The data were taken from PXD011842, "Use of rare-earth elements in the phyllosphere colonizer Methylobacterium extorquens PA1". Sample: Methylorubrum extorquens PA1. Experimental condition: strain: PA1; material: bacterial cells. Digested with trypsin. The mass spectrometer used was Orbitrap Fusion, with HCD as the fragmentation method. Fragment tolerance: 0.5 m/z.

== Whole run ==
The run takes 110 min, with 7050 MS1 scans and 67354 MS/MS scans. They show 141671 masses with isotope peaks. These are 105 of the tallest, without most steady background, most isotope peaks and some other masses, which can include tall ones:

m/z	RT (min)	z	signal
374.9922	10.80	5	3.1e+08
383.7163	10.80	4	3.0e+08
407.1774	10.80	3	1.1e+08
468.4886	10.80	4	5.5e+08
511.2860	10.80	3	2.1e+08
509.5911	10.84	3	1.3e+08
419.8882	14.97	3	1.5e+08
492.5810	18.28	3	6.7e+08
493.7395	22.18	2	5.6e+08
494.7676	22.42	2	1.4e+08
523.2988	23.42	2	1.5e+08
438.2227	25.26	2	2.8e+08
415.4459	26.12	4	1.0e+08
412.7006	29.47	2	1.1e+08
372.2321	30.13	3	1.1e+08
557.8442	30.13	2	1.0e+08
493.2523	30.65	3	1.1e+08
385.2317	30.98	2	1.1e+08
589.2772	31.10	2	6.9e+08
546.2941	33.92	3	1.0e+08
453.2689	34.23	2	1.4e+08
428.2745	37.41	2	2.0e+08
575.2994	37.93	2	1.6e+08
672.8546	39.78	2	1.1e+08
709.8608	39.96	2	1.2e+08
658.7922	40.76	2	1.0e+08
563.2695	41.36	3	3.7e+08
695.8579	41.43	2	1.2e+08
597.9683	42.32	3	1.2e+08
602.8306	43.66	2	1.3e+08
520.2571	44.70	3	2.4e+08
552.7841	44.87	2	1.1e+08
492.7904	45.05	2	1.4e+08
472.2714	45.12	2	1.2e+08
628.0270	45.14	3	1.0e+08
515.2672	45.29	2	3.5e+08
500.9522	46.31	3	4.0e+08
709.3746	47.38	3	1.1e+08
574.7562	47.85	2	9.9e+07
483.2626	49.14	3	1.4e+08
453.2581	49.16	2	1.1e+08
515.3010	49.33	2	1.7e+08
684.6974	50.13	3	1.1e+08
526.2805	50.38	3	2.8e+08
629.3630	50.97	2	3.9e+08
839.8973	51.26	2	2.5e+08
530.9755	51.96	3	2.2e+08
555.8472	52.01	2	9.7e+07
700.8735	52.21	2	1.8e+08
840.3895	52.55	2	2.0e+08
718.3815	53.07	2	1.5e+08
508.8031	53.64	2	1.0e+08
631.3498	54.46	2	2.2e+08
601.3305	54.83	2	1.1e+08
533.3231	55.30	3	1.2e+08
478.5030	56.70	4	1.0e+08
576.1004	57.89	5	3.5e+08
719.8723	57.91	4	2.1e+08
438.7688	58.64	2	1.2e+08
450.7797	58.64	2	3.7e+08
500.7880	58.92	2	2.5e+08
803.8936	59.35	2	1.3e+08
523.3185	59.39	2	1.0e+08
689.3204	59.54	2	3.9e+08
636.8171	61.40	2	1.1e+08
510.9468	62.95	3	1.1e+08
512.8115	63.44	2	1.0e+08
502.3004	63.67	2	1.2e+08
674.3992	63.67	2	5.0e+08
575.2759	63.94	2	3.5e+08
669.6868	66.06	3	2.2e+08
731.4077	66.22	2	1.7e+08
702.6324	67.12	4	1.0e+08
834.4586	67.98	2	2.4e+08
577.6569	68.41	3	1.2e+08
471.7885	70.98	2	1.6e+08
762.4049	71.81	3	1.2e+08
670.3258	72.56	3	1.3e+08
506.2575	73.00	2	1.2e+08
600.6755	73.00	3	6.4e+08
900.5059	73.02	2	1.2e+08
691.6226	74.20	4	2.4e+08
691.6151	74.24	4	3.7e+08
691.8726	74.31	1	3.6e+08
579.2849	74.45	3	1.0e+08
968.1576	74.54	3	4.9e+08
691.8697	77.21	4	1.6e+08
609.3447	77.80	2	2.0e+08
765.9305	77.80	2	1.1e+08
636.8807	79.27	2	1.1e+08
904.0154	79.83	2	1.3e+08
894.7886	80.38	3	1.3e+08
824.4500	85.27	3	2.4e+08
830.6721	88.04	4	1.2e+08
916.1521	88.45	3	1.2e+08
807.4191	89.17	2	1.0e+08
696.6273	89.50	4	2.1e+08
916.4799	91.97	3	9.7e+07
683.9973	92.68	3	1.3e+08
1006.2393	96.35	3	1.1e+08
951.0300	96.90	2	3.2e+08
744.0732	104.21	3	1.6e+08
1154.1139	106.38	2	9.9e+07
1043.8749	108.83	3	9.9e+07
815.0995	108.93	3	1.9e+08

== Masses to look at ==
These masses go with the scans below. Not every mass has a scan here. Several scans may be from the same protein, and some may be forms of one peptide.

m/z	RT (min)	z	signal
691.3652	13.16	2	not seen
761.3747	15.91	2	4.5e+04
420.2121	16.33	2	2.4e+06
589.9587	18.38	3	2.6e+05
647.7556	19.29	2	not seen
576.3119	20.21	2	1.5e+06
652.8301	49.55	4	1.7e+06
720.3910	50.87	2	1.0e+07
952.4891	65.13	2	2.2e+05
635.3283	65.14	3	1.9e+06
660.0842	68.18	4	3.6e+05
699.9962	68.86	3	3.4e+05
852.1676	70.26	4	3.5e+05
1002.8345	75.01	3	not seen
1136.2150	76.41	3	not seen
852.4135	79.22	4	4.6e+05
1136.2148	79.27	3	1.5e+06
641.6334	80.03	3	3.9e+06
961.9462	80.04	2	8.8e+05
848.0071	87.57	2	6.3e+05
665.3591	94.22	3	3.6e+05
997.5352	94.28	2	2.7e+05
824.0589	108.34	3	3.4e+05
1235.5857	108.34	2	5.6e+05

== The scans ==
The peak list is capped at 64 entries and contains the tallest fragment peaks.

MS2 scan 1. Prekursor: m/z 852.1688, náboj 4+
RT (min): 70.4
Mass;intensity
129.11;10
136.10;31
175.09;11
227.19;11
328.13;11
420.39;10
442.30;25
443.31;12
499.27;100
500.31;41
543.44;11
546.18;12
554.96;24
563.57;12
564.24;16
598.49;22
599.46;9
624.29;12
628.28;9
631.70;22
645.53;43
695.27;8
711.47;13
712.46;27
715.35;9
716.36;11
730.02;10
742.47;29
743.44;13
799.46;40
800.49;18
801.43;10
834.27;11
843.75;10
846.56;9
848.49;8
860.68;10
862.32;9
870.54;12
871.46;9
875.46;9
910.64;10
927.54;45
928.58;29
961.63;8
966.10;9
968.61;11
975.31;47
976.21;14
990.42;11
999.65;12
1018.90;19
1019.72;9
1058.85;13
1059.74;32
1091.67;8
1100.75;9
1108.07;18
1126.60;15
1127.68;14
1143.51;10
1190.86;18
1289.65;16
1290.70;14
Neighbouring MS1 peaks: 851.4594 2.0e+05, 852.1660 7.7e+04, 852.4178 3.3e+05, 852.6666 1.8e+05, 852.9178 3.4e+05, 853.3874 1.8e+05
Possible peptides:
1) NGRPLGFPETGYPAPQGPYYC[+57.0215]GVGASNVGPVAR 0.99
Source protein: Glutamine synthetase (BK022_12005, A0A1S1P797, Methylorubrum extorquens)
Explained peaks:
- 175.09: y1+
- 442.30: y4+
- 499.27: y5+
- 598.49: y6+
- 712.46: y7+
- 799.46: y8+
- 870.54: y9+
- 927.54: y10+
- 834.27: y16++
- 975.31: y19++
- 328.13: b3+
- 742.47: b7+
- 420.39: b8++
- 968.61: b9+
- 1126.60: b11+
- 1289.65: b12+
- 645.53: b12++
- 1190.86: b22++
- 966.10: y19-H2O++
- 136.10: Imm-Y
- 500.31: y5+ M+1
- 599.46: y6+ M+1
- 743.44: b7+ M+1
- 800.49: y8+ M+1
- 928.58: y10+ M+1
- 1290.70: b12+ M+1

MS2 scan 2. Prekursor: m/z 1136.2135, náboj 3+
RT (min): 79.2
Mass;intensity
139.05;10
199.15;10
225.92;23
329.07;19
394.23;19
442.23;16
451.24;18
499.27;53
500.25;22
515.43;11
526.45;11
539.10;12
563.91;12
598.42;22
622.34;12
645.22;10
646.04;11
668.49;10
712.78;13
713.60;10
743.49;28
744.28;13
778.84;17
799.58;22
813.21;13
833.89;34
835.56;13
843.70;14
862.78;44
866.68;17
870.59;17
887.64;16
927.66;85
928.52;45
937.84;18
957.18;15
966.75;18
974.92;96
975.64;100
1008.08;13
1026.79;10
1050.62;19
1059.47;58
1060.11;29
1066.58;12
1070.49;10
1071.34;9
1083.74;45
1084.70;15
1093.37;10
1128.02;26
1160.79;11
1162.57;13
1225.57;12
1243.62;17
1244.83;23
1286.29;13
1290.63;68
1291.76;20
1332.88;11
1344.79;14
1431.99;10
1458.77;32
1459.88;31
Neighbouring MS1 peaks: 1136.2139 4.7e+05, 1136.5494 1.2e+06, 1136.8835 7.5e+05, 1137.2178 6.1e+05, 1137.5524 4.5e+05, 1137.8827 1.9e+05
Against scan 1, the neutral mass is about 0.97 Da heavier. The peaks in common include that scan's y4+, y5+, y6+, y8+, y9+, y10+, y16++ and y19++.
Possible peptides:
1) N[+0.9840]GRPLGFPETGYPAPQGPYYC[+57.0215]GVGASNVGPVAR 0.95
Source protein: Glutamine synthetase (BK022_12005, A0A1S1P797, Methylorubrum extorquens)
Explained peaks:
- 442.23: y4+
- 499.27: y5+
- 598.42: y6+
- 799.58: y8+
- 870.59: y9+
- 927.66: y10+
- 1026.79: y11+
- 1083.74: y12+
- 1243.62: y13+
- 833.89: y16++
- 862.78: y17++
- 974.92: y19++
- 1059.47: y21++
- 1332.88: y26++
- 329.07: b3+
- 743.49: b7+
- 1070.49: b10+
- 1290.63: b12+
- 646.04: b12++
- 1458.77: b14+
- 1162.57: b21++
- 1066.58: y12-NH3+
- 500.25: y5+ M+1
- 928.52: y10+ M+1
- 1084.70: y12+ M+1
- 1291.76: b12+ M+1
- 1459.88: b14+ M+1

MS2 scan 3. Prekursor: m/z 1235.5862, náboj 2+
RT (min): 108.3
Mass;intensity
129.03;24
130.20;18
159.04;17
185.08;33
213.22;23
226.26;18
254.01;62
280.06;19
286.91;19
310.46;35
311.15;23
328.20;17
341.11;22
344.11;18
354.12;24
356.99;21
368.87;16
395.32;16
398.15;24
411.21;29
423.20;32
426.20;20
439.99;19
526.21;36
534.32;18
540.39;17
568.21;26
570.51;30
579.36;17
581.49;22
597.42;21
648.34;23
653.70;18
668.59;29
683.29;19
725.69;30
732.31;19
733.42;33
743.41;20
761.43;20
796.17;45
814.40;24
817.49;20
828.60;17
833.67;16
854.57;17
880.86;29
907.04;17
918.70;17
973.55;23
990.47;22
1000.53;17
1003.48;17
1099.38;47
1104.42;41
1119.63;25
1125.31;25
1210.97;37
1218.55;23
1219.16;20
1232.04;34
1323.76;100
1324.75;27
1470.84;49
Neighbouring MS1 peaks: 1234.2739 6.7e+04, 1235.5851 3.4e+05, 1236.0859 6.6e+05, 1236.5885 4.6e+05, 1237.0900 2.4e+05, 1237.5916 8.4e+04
Possible peptides:
1) ATVLDDAGAWFGFEQEYFLYK 0.99
Source protein: Glutamine synthetase (BK022_12005, A0A1S1P797, Methylorubrum extorquens)
Explained peaks:
- 310.46: y2+
- 423.20: y3+
- 570.51: y4+
- 733.42: y5+
- 990.47: y7+
- 1119.63: y8+
- 1323.76: y10+
- 1470.84: y11+
- 743.41: b8+
- 814.40: b9+
- 1000.53: b10+
- 973.55: y7-NH3+
- 597.42: b6-H2O+
- 668.59: b7-H2O+
- 159.04: Imm-W
- 1324.75: y10+ M+1

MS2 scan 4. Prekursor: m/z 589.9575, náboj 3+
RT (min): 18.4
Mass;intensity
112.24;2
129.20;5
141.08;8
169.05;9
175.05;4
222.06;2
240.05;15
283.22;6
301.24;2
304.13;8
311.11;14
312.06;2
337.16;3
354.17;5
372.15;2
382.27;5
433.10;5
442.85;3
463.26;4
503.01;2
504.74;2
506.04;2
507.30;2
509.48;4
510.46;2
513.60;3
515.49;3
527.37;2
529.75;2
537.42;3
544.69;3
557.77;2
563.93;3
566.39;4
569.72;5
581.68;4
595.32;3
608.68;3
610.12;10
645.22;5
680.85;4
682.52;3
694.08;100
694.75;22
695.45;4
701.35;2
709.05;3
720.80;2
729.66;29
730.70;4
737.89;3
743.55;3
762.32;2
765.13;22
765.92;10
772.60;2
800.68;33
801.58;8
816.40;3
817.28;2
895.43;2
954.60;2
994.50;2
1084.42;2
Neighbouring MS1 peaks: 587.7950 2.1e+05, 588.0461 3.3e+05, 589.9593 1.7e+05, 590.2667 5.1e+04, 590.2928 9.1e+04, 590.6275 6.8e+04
Possible peptides:
1) APAAAPAPTTAGRSDEER 0.99
Source protein: DUF459 domain-containing protein (KEC54_18030, A0AAX3WA54, Methylorubrum extorquens)
Explained peaks:
- 175.05: y1+
- 304.13: y2+
- 433.10: y3+
- 610.12: y11++
- 645.22: y12++
- 694.08: y13++
- 729.66: y14++
- 765.13: y15++
- 800.68: y16++
- 169.05: b2+
- 240.05: b3+
- 311.11: b4+
- 382.27: b5+
- 222.06: b3-H2O+
- 141.08: a2+

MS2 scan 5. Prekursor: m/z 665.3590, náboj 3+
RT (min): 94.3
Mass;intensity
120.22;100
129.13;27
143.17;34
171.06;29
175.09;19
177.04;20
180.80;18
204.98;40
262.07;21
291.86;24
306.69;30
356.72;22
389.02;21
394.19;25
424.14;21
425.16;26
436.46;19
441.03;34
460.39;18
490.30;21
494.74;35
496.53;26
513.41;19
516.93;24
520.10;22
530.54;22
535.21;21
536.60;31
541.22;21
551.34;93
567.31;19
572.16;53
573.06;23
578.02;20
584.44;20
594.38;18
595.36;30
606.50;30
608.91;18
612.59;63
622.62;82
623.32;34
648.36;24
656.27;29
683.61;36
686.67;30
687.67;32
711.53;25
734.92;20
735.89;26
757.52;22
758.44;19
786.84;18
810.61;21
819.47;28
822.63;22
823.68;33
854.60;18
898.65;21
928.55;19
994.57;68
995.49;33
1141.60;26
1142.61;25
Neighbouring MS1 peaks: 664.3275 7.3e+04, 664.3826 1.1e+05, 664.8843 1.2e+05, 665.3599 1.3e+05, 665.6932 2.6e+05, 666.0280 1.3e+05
Possible peptides:
1) AAPTTQIAVFGDSLAGYLAK 0.90
Source protein: DUF459 domain-containing protein (KEC54_18030, A0AAX3WA54, Methylorubrum extorquens)
Explained peaks:
- 494.74: y4+
- 551.34: y5+
- 622.62: y6+
- 735.89: y7+
- 822.63: y8+
- 994.57: y10+
- 1141.60: y11+
- 143.17: b2+
- 683.61: b7+
- 578.02: b12-H2O++
- 823.68: b17-H2O++
- 120.22: Imm-F
- 995.49: y10+ M+1

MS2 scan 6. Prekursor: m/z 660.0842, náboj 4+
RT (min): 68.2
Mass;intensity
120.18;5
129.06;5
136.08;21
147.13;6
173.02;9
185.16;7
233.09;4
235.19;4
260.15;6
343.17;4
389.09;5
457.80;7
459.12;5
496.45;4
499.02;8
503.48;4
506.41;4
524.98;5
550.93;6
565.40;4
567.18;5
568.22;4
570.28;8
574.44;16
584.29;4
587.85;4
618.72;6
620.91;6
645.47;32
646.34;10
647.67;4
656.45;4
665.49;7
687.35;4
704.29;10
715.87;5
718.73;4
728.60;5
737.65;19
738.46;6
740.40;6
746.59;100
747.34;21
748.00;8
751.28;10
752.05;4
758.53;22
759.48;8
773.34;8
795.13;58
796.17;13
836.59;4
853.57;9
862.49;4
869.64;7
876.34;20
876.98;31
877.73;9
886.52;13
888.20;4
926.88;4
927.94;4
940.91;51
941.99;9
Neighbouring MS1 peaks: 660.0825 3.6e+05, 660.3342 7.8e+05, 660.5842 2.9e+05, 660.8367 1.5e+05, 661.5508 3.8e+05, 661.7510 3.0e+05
Possible peptides:
1) GYLEDRRPNSMGDPYQIASQVLK 0.99
Source protein: Glutamine synthetase (BK022_12005, A0A1S1P797, Methylorubrum extorquens)
Explained peaks:
- 147.13: y1+
- 260.15: y2+
- 574.44: y5+
- 645.47: y6+
- 758.53: y7+
- 886.52: y8+
- 746.59: b13++
- 795.13: b14++
- 876.34: b15++
- 940.91: b16++
- 737.65: b13-H2O++
- 136.08: Imm-Y
- 646.34: y6+ M+1
- 759.48: y7+ M+1

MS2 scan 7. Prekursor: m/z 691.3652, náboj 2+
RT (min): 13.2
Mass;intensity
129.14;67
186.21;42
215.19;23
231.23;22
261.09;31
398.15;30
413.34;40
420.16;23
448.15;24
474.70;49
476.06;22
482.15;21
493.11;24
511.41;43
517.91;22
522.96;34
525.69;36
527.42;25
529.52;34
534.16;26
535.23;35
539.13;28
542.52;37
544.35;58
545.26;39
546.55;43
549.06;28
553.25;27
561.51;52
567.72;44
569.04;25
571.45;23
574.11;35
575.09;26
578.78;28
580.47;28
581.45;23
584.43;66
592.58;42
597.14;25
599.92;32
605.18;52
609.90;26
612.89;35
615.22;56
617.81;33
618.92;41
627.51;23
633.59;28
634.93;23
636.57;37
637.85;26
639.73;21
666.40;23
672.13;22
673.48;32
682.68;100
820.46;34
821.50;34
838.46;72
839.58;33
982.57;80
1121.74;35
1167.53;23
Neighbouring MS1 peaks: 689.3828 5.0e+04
Possible peptides:
1) LTGKHETAPWNK 0.99
Source protein: Glutamine synthetase (BK022_12005, A0A1S1P797, Methylorubrum extorquens)
Explained peaks:
- 261.09: y2+
- 544.35: y4+
- 982.57: y8+
- 1167.53: y10+
- 584.43: y10++
- 634.93: y11++
- 215.19: b2+
- 666.40: b6+
- 838.46: b8+
- 1121.74: b10+
- 561.51: b10++
- 129.14: y1-H2O+
- 820.46: b8-H2O+
- 682.68: precursor-H2O++
- 839.58: b8+ M+1

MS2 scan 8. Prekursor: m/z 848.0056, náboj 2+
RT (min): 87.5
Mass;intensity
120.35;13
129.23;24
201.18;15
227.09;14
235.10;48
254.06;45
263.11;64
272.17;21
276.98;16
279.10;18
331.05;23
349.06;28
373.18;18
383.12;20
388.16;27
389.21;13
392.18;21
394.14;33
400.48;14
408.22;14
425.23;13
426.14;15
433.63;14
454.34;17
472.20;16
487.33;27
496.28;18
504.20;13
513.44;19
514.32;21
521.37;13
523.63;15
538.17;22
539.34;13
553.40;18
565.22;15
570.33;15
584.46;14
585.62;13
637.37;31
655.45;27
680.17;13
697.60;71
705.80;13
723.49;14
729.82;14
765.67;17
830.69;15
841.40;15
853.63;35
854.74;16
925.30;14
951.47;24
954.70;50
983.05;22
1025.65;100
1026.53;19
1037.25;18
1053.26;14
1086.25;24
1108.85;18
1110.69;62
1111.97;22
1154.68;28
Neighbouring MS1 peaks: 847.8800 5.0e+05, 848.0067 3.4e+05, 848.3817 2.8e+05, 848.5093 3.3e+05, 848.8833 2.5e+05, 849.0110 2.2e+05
Possible peptides:
1) ASLAEIGVTGVPLVGIAK 0.99
Source protein: UvrABC system protein C (uvrC, A0AAX3WAI0, Methylorubrum extorquens)
Explained peaks:
- 331.05: y3+
- 388.16: y4+
- 487.33: y5+
- 697.60: y7+
- 853.63: y9+
- 954.70: y10+
- 1110.69: y12+
- 272.17: b3+
- 472.20: b5+
- 201.18: y2-NH3+
- 254.06: b3-H2O+
- 454.34: b5-H2O+
- 723.49: b8-H2O+
- 854.74: y9+ M+1

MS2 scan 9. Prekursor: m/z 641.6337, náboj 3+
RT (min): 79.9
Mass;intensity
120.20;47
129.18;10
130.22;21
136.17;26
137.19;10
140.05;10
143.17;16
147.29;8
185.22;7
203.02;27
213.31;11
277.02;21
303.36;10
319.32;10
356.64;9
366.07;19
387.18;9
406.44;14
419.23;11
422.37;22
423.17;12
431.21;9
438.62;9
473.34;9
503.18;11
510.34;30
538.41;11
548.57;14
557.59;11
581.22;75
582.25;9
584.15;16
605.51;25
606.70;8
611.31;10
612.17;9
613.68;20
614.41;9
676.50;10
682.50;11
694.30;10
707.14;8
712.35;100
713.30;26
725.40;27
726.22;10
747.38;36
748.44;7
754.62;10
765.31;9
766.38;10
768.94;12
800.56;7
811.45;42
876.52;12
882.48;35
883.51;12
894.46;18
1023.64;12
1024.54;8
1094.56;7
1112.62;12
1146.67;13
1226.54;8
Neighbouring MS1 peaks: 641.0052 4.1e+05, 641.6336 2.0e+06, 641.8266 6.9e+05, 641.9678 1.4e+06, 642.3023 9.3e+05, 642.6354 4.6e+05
Possible peptides:
1) ETGGKEYFEAVMASFEK 0.99
Source protein: Glutamine synthetase (BK022_12005, A0A1S1P797, Methylorubrum extorquens)
Explained peaks:
- 147.29: y1+
- 510.34: y4+
- 581.22: y5+
- 712.35: y6+
- 811.45: y7+
- 406.44: y7++
- 882.48: y8+
- 473.34: b5+
- 765.31: b7+
- 1112.62: b10+
- 707.14: b13++
- 694.30: y6-H2O+
- 747.38: b7-H2O+
- 894.46: b8-H2O+
- 1094.56: b10-H2O+
- 120.20: Imm-F
- 136.17: Imm-Y
- 582.25: y5+ M+1
- 713.30: y6+ M+1
- 748.44: b7-H2O+ M+1
- 883.51: y8+ M+1

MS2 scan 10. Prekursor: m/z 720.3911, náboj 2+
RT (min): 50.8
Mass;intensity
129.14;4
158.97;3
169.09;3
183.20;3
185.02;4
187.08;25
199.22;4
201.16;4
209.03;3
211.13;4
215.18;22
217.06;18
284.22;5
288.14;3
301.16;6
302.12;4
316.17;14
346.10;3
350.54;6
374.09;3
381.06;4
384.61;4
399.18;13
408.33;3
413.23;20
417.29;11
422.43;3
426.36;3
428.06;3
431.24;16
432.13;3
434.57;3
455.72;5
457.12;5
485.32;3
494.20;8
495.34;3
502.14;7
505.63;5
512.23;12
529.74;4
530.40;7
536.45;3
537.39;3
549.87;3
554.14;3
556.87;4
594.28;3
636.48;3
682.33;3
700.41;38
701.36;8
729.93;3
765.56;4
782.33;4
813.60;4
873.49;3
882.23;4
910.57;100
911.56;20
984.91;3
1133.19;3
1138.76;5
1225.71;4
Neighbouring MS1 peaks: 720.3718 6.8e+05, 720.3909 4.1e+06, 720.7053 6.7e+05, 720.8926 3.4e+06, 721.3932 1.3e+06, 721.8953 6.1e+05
Possible peptides:
1) TISEVPLPGEAAQK 0.99
Source protein: Glutamine synthetase (BK022_12005, A0A1S1P797, Methylorubrum extorquens)
Explained peaks:
- 346.10: y3+
- 417.29: y4+
- 700.41: y7+
- 813.60: y8+
- 910.57: y9+
- 1138.76: y11+
- 1225.71: y12+
- 215.18: b2+
- 431.24: b4+
- 530.40: b5+
- 129.14: y1-H2O+
- 682.33: y7-H2O+
- 284.22: b3-H2O+
- 413.23: b4-H2O+
- 512.23: b5-H2O+
- 187.08: a2+
- 432.13: b4+ M+1
- 701.36: y7+ M+1
- 911.56: y9+ M+1

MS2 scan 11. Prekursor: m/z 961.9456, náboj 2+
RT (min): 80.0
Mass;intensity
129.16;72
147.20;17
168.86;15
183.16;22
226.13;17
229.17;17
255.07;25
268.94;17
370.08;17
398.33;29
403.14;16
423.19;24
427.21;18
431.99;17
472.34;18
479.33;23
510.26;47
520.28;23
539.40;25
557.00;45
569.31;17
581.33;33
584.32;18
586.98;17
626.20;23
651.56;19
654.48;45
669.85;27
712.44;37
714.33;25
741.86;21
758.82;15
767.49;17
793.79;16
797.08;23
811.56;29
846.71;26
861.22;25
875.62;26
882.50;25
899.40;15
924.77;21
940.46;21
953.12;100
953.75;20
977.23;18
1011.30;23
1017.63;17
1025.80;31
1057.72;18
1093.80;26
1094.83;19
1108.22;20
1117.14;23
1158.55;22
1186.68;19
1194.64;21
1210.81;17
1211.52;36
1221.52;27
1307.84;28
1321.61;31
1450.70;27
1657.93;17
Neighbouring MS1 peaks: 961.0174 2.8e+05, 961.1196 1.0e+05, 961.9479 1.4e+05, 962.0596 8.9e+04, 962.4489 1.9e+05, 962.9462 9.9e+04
The same neutral mass as scan 9, at another charge and at about the same time. Shared peaks include that scan's y1+, y4+, y5+, y6+, y7+ and y8+.
Possible peptides:
1) ETGGKEYFEAVMASFEK 0.99
Source protein: Glutamine synthetase (BK022_12005, A0A1S1P797, Methylorubrum extorquens)
Explained peaks:
- 147.20: y1+
- 423.19: y3+
- 510.26: y4+
- 581.33: y5+
- 712.44: y6+
- 811.56: y7+
- 882.50: y8+
- 1158.55: y10+
- 1321.61: y11+
- 1450.70: y12+
- 557.00: b10++
- 1211.52: b11+
- 129.16: y1-H2O+
- 584.32: b6-H2O+
- 1194.64: b11-NH3+
- 953.12: precursor-H2O++

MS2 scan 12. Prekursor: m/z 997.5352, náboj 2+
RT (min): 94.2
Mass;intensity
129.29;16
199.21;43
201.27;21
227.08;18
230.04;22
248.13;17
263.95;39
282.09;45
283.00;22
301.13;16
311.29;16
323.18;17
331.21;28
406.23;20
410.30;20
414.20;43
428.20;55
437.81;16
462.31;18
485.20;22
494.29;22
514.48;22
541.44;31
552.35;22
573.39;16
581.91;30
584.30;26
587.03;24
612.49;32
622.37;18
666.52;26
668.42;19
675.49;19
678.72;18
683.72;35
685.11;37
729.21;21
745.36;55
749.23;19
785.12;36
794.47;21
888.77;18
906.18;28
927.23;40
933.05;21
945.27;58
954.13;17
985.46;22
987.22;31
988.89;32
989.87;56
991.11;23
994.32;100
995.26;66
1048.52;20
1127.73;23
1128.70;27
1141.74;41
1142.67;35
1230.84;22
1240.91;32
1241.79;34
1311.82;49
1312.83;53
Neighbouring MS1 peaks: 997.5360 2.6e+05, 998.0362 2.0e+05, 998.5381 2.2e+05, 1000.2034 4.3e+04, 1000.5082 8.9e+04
Same neutral mass as scan 5, at another charge and at about the same time. Recurring here: scan 5's b7+, y4+, y6+ and y11+.
Possible peptides:
1) AAPTTQIAVFGDSLAGYLAK 0.90
Source protein: DUF459 domain-containing protein (KEC54_18030, A0AAX3WA54, Methylorubrum extorquens)
Explained peaks:
- 331.21: y3+
- 494.29: y4+
- 622.37: y6+
- 1141.74: y11+
- 1240.91: y12+
- 1311.82: y13+
- 683.72: b7+
- 129.29: y1-H2O+
- 201.27: y2-NH3+
- 323.18: b4-H2O+
- 552.35: b6-H2O+
- 666.52: b7-NH3+
- 1241.79: b13-H2O+
- 988.89: precursor-H2O++
- 1142.67: y11+ M+1

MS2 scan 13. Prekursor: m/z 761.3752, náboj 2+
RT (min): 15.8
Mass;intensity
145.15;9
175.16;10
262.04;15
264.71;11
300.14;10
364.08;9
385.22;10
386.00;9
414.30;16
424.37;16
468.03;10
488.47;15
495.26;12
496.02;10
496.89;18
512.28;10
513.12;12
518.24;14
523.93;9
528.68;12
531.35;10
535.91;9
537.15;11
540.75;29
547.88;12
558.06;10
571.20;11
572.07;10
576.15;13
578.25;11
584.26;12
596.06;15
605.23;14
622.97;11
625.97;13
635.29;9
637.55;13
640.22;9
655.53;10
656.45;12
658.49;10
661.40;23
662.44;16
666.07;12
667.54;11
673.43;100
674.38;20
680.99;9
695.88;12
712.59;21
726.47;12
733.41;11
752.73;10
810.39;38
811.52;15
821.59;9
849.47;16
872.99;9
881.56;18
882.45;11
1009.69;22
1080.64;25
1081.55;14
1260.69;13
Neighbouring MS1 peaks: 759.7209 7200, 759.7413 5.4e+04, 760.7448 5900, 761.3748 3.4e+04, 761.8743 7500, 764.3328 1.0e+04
Possible peptides:
1) AEAGLAQAHPGQESR 0.99
Source protein: Glucose-6-phosphate 1-dehydrogenase (zwf, A0AAX3WJQ7, Methylorubrum extorquens)
Explained peaks:
- 175.16: y1+
- 262.04: y2+
- 673.43: y6+
- 810.39: y7+
- 881.56: y8+
- 1009.69: y9+
- 1080.64: y10+
- 625.97: y12++
- 661.40: y13++
- 712.59: b8+
- 849.47: b9+
- 1260.69: b13+
- 656.45: y6-NH3+
- 424.37: b5-H2O+
- 495.26: b6-H2O+
- 414.30: a5+
- 752.73: precursor-H2O++
- 674.38: y6+ M+1
- 811.52: y7+ M+1
- 882.45: y8+ M+1
- 1081.55: y10+ M+1

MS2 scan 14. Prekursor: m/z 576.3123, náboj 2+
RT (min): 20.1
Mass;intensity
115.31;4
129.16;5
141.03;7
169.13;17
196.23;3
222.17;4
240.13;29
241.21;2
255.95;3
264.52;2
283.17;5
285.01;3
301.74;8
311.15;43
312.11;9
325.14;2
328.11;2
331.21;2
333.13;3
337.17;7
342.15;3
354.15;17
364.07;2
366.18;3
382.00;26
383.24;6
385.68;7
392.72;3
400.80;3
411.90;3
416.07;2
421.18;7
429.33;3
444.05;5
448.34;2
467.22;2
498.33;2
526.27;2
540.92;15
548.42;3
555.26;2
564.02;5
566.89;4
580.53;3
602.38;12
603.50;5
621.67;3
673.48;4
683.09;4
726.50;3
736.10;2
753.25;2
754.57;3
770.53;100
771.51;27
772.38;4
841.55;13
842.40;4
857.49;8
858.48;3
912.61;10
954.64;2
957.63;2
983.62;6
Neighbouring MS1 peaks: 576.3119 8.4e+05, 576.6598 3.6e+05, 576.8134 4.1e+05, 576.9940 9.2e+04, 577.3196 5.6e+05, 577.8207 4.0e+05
Compared with scan 4, the neutral mass is about 616.24 Da lighter. Shared peaks include that scan's b2+, b3+, b4+ and b5+.
Possible peptides:
1) APAAAPAPTTAGR 0.99
Source protein: DUF459 domain-containing protein (KEC54_18030, A0AAX3WA54, Methylorubrum extorquens)
Explained peaks:
- 602.38: y6+
- 673.48: y7+
- 770.53: y8+
- 841.55: y9+
- 912.61: y10+
- 983.62: y11+
- 540.92: y12++
- 169.13: b2+
- 240.13: b3+
- 311.15: b4+
- 382.00: b5+
- 222.17: b3-H2O+
- 283.17: a4+
- 354.15: a5+
- 603.50: y6+ M+1
- 771.51: y8+ M+1
- 842.40: y9+ M+1

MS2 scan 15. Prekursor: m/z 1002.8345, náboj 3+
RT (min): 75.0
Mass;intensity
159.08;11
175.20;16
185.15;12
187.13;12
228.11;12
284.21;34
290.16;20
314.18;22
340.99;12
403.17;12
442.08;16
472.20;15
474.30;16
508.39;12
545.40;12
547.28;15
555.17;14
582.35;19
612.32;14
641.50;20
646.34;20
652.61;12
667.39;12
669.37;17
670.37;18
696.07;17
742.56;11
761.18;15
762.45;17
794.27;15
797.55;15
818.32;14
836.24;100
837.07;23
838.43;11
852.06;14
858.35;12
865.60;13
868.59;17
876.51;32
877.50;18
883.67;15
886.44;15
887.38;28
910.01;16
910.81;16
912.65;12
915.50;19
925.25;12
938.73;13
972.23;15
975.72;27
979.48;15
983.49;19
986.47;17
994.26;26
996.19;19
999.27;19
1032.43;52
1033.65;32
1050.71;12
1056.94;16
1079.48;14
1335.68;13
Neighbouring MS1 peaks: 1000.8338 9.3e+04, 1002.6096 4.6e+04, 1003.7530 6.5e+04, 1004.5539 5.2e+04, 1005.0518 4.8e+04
Possible peptides:
1) GGLPSEQPAAAIAATPGEGGAGLGVDDTAAIDR at M+1 0.99
Source protein: DUF459 domain-containing protein (KEC54_18030, A0AAX3WA54, Methylorubrum extorquens)
Explained peaks:
- 175.20: y1+
- 290.16: y2+
- 403.17: y3+
- 474.30: y4+
- 545.40: y5+
- 646.34: y6+
- 876.51: y8+
- 975.72: y9+
- 1032.43: y10+
- 836.24: y18++
- 886.44: y19++
- 228.11: b3+
- 669.37: b7+
- 979.48: b11+
- 1335.68: b15+
- 838.43: b19++
- 877.50: y8+ M+1

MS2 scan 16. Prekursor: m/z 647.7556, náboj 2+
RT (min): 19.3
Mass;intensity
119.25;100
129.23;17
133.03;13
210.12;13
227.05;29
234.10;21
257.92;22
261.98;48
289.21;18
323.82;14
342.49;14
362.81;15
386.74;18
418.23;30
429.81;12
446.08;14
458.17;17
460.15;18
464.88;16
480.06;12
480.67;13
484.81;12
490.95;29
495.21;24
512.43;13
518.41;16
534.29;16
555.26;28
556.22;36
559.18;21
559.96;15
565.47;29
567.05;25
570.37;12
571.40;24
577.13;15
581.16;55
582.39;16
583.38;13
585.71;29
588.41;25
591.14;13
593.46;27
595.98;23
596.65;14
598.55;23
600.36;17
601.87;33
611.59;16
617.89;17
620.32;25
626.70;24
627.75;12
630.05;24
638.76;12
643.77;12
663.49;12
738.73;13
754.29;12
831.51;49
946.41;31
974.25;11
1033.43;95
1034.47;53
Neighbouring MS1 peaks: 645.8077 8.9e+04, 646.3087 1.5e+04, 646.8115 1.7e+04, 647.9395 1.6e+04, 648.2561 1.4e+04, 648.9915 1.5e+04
Possible peptides:
1) TC[+57.0215]SDSYYENR 0.99
Source protein: UvrABC system protein C (uvrC, A0AAX3WAI0, Methylorubrum extorquens)
Explained peaks:
- 289.21: y2+
- 418.23: y3+
- 581.16: y4+
- 831.51: y6+
- 946.41: y7+
- 1033.43: y8+
- 261.98: b2+
- 446.08: b4-H2O+
- 234.10: a2+
- 638.76: precursor-H2O++
- 1034.47: y8+ M+1

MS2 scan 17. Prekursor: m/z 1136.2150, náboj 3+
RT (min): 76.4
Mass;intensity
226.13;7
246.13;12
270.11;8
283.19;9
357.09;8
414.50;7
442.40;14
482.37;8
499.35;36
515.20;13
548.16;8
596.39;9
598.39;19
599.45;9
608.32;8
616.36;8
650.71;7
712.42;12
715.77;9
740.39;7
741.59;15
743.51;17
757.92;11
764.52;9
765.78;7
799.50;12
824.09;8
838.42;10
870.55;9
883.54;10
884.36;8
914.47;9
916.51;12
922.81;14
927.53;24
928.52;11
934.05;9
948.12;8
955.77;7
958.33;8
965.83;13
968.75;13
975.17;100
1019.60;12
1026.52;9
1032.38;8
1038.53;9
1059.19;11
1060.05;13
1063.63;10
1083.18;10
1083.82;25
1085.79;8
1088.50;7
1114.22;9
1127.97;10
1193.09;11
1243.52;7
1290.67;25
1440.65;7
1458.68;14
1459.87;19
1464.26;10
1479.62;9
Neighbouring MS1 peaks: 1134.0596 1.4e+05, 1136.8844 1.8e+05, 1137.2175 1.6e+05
The same precursor as scan 2, but 3 min earlier. Shared peaks include that scan's y6+, y8+, y9+, y10+, y11+, y13+, y19++ and y21++.
Possible peptides:
1) N[+0.9840]GRPLGFPETGYPAPQGPYYC[+57.0215]GVGASNVGPVAR 0.90
Source protein: Glutamine synthetase (BK022_12005, A0A1S1P797, Methylorubrum extorquens)
Explained peaks:
- 246.13: y2+
- 442.40: y4+
- 499.35: y5+
- 598.39: y6+
- 712.42: y7+
- 799.50: y8+
- 870.55: y9+
- 927.53: y10+
- 1026.52: y11+
- 1243.52: y13+
- 975.17: y19++
- 1059.19: y21++
- 270.11: b5++
- 596.39: b6+
- 743.51: b7+
- 1290.67: b12+
- 1458.68: b14+
- 482.37: y5-NH3+
- 1440.65: b14-H2O+
- 599.45: y6+ M+1
- 928.52: y10+ M+1

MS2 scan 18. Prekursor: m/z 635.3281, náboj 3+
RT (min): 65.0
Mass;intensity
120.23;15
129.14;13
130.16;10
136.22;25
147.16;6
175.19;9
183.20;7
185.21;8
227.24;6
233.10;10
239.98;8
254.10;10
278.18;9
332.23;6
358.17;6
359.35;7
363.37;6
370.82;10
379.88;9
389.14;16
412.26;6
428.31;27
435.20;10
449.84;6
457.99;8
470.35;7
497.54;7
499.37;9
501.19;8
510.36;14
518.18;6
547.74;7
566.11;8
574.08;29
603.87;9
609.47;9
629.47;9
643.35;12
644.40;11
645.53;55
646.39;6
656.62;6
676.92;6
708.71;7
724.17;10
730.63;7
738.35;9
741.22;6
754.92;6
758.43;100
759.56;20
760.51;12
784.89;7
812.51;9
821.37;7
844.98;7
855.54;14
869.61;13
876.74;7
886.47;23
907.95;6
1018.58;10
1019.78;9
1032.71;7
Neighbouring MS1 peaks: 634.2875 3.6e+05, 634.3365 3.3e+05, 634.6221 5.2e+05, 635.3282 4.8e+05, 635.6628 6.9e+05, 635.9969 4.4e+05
Relative to scan 6, the neutral mass is about 733.35 Da lighter. The peaks in common include that scan's y1+, y6+ and y8+. Moved by the same mass, divided by the ion's charge: scan 6's b14++ to 428.31 (b8++ here).
Possible peptides:
1) RPNSMGDPYQIASQVLK 0.98
Source protein: Glutamine synthetase (BK022_12005, A0A1S1P797, Methylorubrum extorquens)
Explained peaks:
- 147.16: y1+
- 359.35: y3+
- 645.53: y6+
- 886.47: y8+
- 254.10: b2+
- 643.35: b6+
- 855.54: b8+
- 428.31: b8++
- 1018.58: b9+
- 470.35: y4-NH3+
- 869.61: y8-NH3+
- 129.14: a1+ or y1-H2O+
- 379.88: b7++ or y7++
- 574.08: y10++ or b10++
- 758.43: y7+ or b7+
- 629.47: precursor-H2O+++
- 136.22: Imm-Y
- 646.39: y6+ M+1

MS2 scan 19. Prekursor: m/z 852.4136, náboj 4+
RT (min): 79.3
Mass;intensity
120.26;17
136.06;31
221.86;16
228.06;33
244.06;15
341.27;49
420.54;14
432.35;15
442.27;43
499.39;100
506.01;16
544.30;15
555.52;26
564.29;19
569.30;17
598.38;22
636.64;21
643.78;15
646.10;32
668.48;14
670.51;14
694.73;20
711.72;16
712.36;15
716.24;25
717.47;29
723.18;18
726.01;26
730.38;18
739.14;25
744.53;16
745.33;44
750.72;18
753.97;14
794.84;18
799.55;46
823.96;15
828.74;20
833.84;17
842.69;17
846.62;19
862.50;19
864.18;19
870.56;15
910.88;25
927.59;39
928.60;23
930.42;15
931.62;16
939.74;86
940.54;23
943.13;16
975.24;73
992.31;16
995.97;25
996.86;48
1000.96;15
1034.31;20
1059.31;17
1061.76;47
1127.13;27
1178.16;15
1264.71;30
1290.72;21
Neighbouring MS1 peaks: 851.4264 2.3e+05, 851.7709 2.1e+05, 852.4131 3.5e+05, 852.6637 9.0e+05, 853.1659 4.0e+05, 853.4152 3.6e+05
The same neutral mass as scan 17, in a different charge state, but 3 min later. Shared peaks include that scan's y5+, y6+, y7+, y8+, y9+, y10+, y19++ and y21++.
Possible peptides:
1) N[+0.9840]GRPLGFPETGYPAPQGPYYC[+57.0215]GVGASNVGPVAR 0.70
Source protein: Glutamine synthetase (BK022_12005, A0A1S1P797, Methylorubrum extorquens), if the peptide is right
Explained peaks:
- 442.27: y4+
- 221.86: y4++
- 499.39: y5+
- 598.38: y6+
- 712.36: y7+
- 799.55: y8+
- 870.56: y9+
- 927.59: y10+
- 975.24: y19++
- 1059.31: y21++
- 564.29: b11++
- 1290.72: b12+
- 646.10: b12++
- 842.69: b16++
- 1000.96: b19++
- 120.26: Imm-F
- 136.06: Imm-Y
- 928.60: y10+ M+1

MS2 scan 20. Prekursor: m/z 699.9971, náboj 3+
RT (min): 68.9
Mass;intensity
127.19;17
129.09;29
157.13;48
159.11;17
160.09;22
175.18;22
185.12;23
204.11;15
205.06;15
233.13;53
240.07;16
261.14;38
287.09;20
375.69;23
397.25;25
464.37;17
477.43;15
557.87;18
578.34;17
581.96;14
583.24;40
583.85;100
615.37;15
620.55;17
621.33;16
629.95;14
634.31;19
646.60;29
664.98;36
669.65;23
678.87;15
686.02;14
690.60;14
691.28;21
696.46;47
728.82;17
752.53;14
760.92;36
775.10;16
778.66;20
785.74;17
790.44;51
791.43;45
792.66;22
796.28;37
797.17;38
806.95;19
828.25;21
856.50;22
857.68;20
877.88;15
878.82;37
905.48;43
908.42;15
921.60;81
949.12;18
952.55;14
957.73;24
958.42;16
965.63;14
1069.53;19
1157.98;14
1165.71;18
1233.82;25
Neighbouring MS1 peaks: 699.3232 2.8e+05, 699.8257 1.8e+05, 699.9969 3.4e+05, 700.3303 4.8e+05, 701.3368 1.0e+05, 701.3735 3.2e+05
Possible peptides:
1) AGQSYAEVWQGFVDDRNR 0.95
Source protein: DUF459 domain-containing protein (KEC54_18030, A0AAX3WA54, Methylorubrum extorquens)
Explained peaks:
- 175.18: y1+
- 696.46: y11++
- 760.92: y12++
- 796.28: y13++
- 877.88: y14++
- 129.09: b2+
- 578.34: b6+
- 905.48: b16++
- 157.13: y1-H2O+
- 240.07: b3-NH3+
- 921.60: y7+ or y15++
- 159.11: Imm-W

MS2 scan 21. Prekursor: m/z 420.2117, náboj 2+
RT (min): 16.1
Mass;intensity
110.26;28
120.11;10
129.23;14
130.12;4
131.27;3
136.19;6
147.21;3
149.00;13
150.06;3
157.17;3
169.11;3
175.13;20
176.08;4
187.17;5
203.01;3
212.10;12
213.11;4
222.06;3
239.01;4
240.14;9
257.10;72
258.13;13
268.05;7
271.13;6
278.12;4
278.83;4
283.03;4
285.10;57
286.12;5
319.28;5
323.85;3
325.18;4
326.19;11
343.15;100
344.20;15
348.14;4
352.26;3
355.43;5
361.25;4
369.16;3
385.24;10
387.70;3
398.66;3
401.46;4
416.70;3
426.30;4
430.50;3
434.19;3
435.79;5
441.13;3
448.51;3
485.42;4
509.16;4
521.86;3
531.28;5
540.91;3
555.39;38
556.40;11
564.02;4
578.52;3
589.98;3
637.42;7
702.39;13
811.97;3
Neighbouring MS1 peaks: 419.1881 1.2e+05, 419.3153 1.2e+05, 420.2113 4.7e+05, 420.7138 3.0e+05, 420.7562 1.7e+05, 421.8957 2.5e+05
Possible peptides:
1) HFPDPAR 0.95
Source protein: Glutamine synthetase (BK022_12005, A0A1S1P797, Methylorubrum extorquens)
Explained peaks:
- 175.13: y1+
- 343.15: y3+
- 555.39: y5+
- 702.39: y6+
- 285.10: b2+
- 157.17: y1-H2O+
- 325.18: y3-H2O+
- 326.19: y3-NH3+
- 240.14: b4-H2O++
- 257.10: a2+
- 120.11: Imm-F
- 556.40: y5+ M+1

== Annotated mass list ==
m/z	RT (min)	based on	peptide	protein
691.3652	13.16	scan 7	LTGKHETAPWNK	Glutamine synthetase (A0A1S1P797)
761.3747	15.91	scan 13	AEAGLAQAHPGQESR	zwf
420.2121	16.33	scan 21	HFPDPAR	Glutamine synthetase (A0A1S1P797)
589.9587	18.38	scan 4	APAAAPAPTTAGRSDEER	DUF459 domain-containing protein (A0AAX3WA54)
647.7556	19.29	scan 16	TC[+57.0215]SDSYYENR	uvrC
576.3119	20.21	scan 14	APAAAPAPTTAGR	DUF459 domain-containing protein (A0AAX3WA54)
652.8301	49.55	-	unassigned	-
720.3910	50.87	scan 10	TISEVPLPGEAAQK	Glutamine synthetase (A0A1S1P797)
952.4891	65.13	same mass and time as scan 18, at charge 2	RPNSMGDPYQIASQVLK	Glutamine synthetase (A0A1S1P797)
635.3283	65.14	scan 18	RPNSMGDPYQIASQVLK	Glutamine synthetase (A0A1S1P797)
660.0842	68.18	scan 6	GYLEDRRPNSMGDPYQIASQVLK	Glutamine synthetase (A0A1S1P797)
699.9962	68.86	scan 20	AGQSYAEVWQGFVDDRNR	DUF459 domain-containing protein (A0AAX3WA54)
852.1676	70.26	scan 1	NGRPLGFPETGYPAPQGPYYC[+57.0215]GVGASNVGPVAR	Glutamine synthetase (A0A1S1P797)
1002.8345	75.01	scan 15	GGLPSEQPAAAIAATPGEGGAGLGVDDTAAIDR at M+1	DUF459 domain-containing protein (A0AAX3WA54)
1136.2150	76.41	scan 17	N[+0.9840]GRPLGFPETGYPAPQGPYYC[+57.0215]GVGASNVGPVAR	Glutamine synthetase (A0A1S1P797)
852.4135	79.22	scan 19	N[+0.9840]GRPLGFPETGYPAPQGPYYC[+57.0215]GVGASNVGPVAR (uncertain)	Glutamine synthetase (A0A1S1P797), if the peptide is right
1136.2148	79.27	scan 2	N[+0.9840]GRPLGFPETGYPAPQGPYYC[+57.0215]GVGASNVGPVAR	Glutamine synthetase (A0A1S1P797)
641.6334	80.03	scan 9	ETGGKEYFEAVMASFEK	Glutamine synthetase (A0A1S1P797)
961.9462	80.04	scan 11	ETGGKEYFEAVMASFEK	Glutamine synthetase (A0A1S1P797)
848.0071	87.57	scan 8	ASLAEIGVTGVPLVGIAK	uvrC
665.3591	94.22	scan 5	AAPTTQIAVFGDSLAGYLAK	DUF459 domain-containing protein (A0AAX3WA54)
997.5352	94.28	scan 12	AAPTTQIAVFGDSLAGYLAK	DUF459 domain-containing protein (A0AAX3WA54)
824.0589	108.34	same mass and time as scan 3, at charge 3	ATVLDDAGAWFGFEQEYFLYK	Glutamine synthetase (A0A1S1P797)
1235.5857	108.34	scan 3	ATVLDDAGAWFGFEQEYFLYK	Glutamine synthetase (A0A1S1P797)

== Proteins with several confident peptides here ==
- Scans 1, 2, 3, 6, 7, 9, 10, 11, 17, 18 and 21: 8 peptides of Glutamine synthetase (BK022_12005, A0A1S1P797, Methylorubrum extorquens). These scans cover residues 65-71, 96-149, 240-256, 273-284 and 309-345 of its 348 residues. Scan 19 may belong here too.
- Scans 4, 5, 12, 14, 15 and 20: 5 peptides of DUF459 domain-containing protein (KEC54_18030, A0AAX3WA54, Methylorubrum extorquens). These scans cover residues 122-139, 162-181, 309-326 and 373-405 of its 485 residues.
- Scans 8 and 16: 2 peptides of UvrABC system protein C (uvrC, A0AAX3WAI0, Methylorubrum extorquens). These scans cover residues 196-205 and 552-569 of its 682 residues.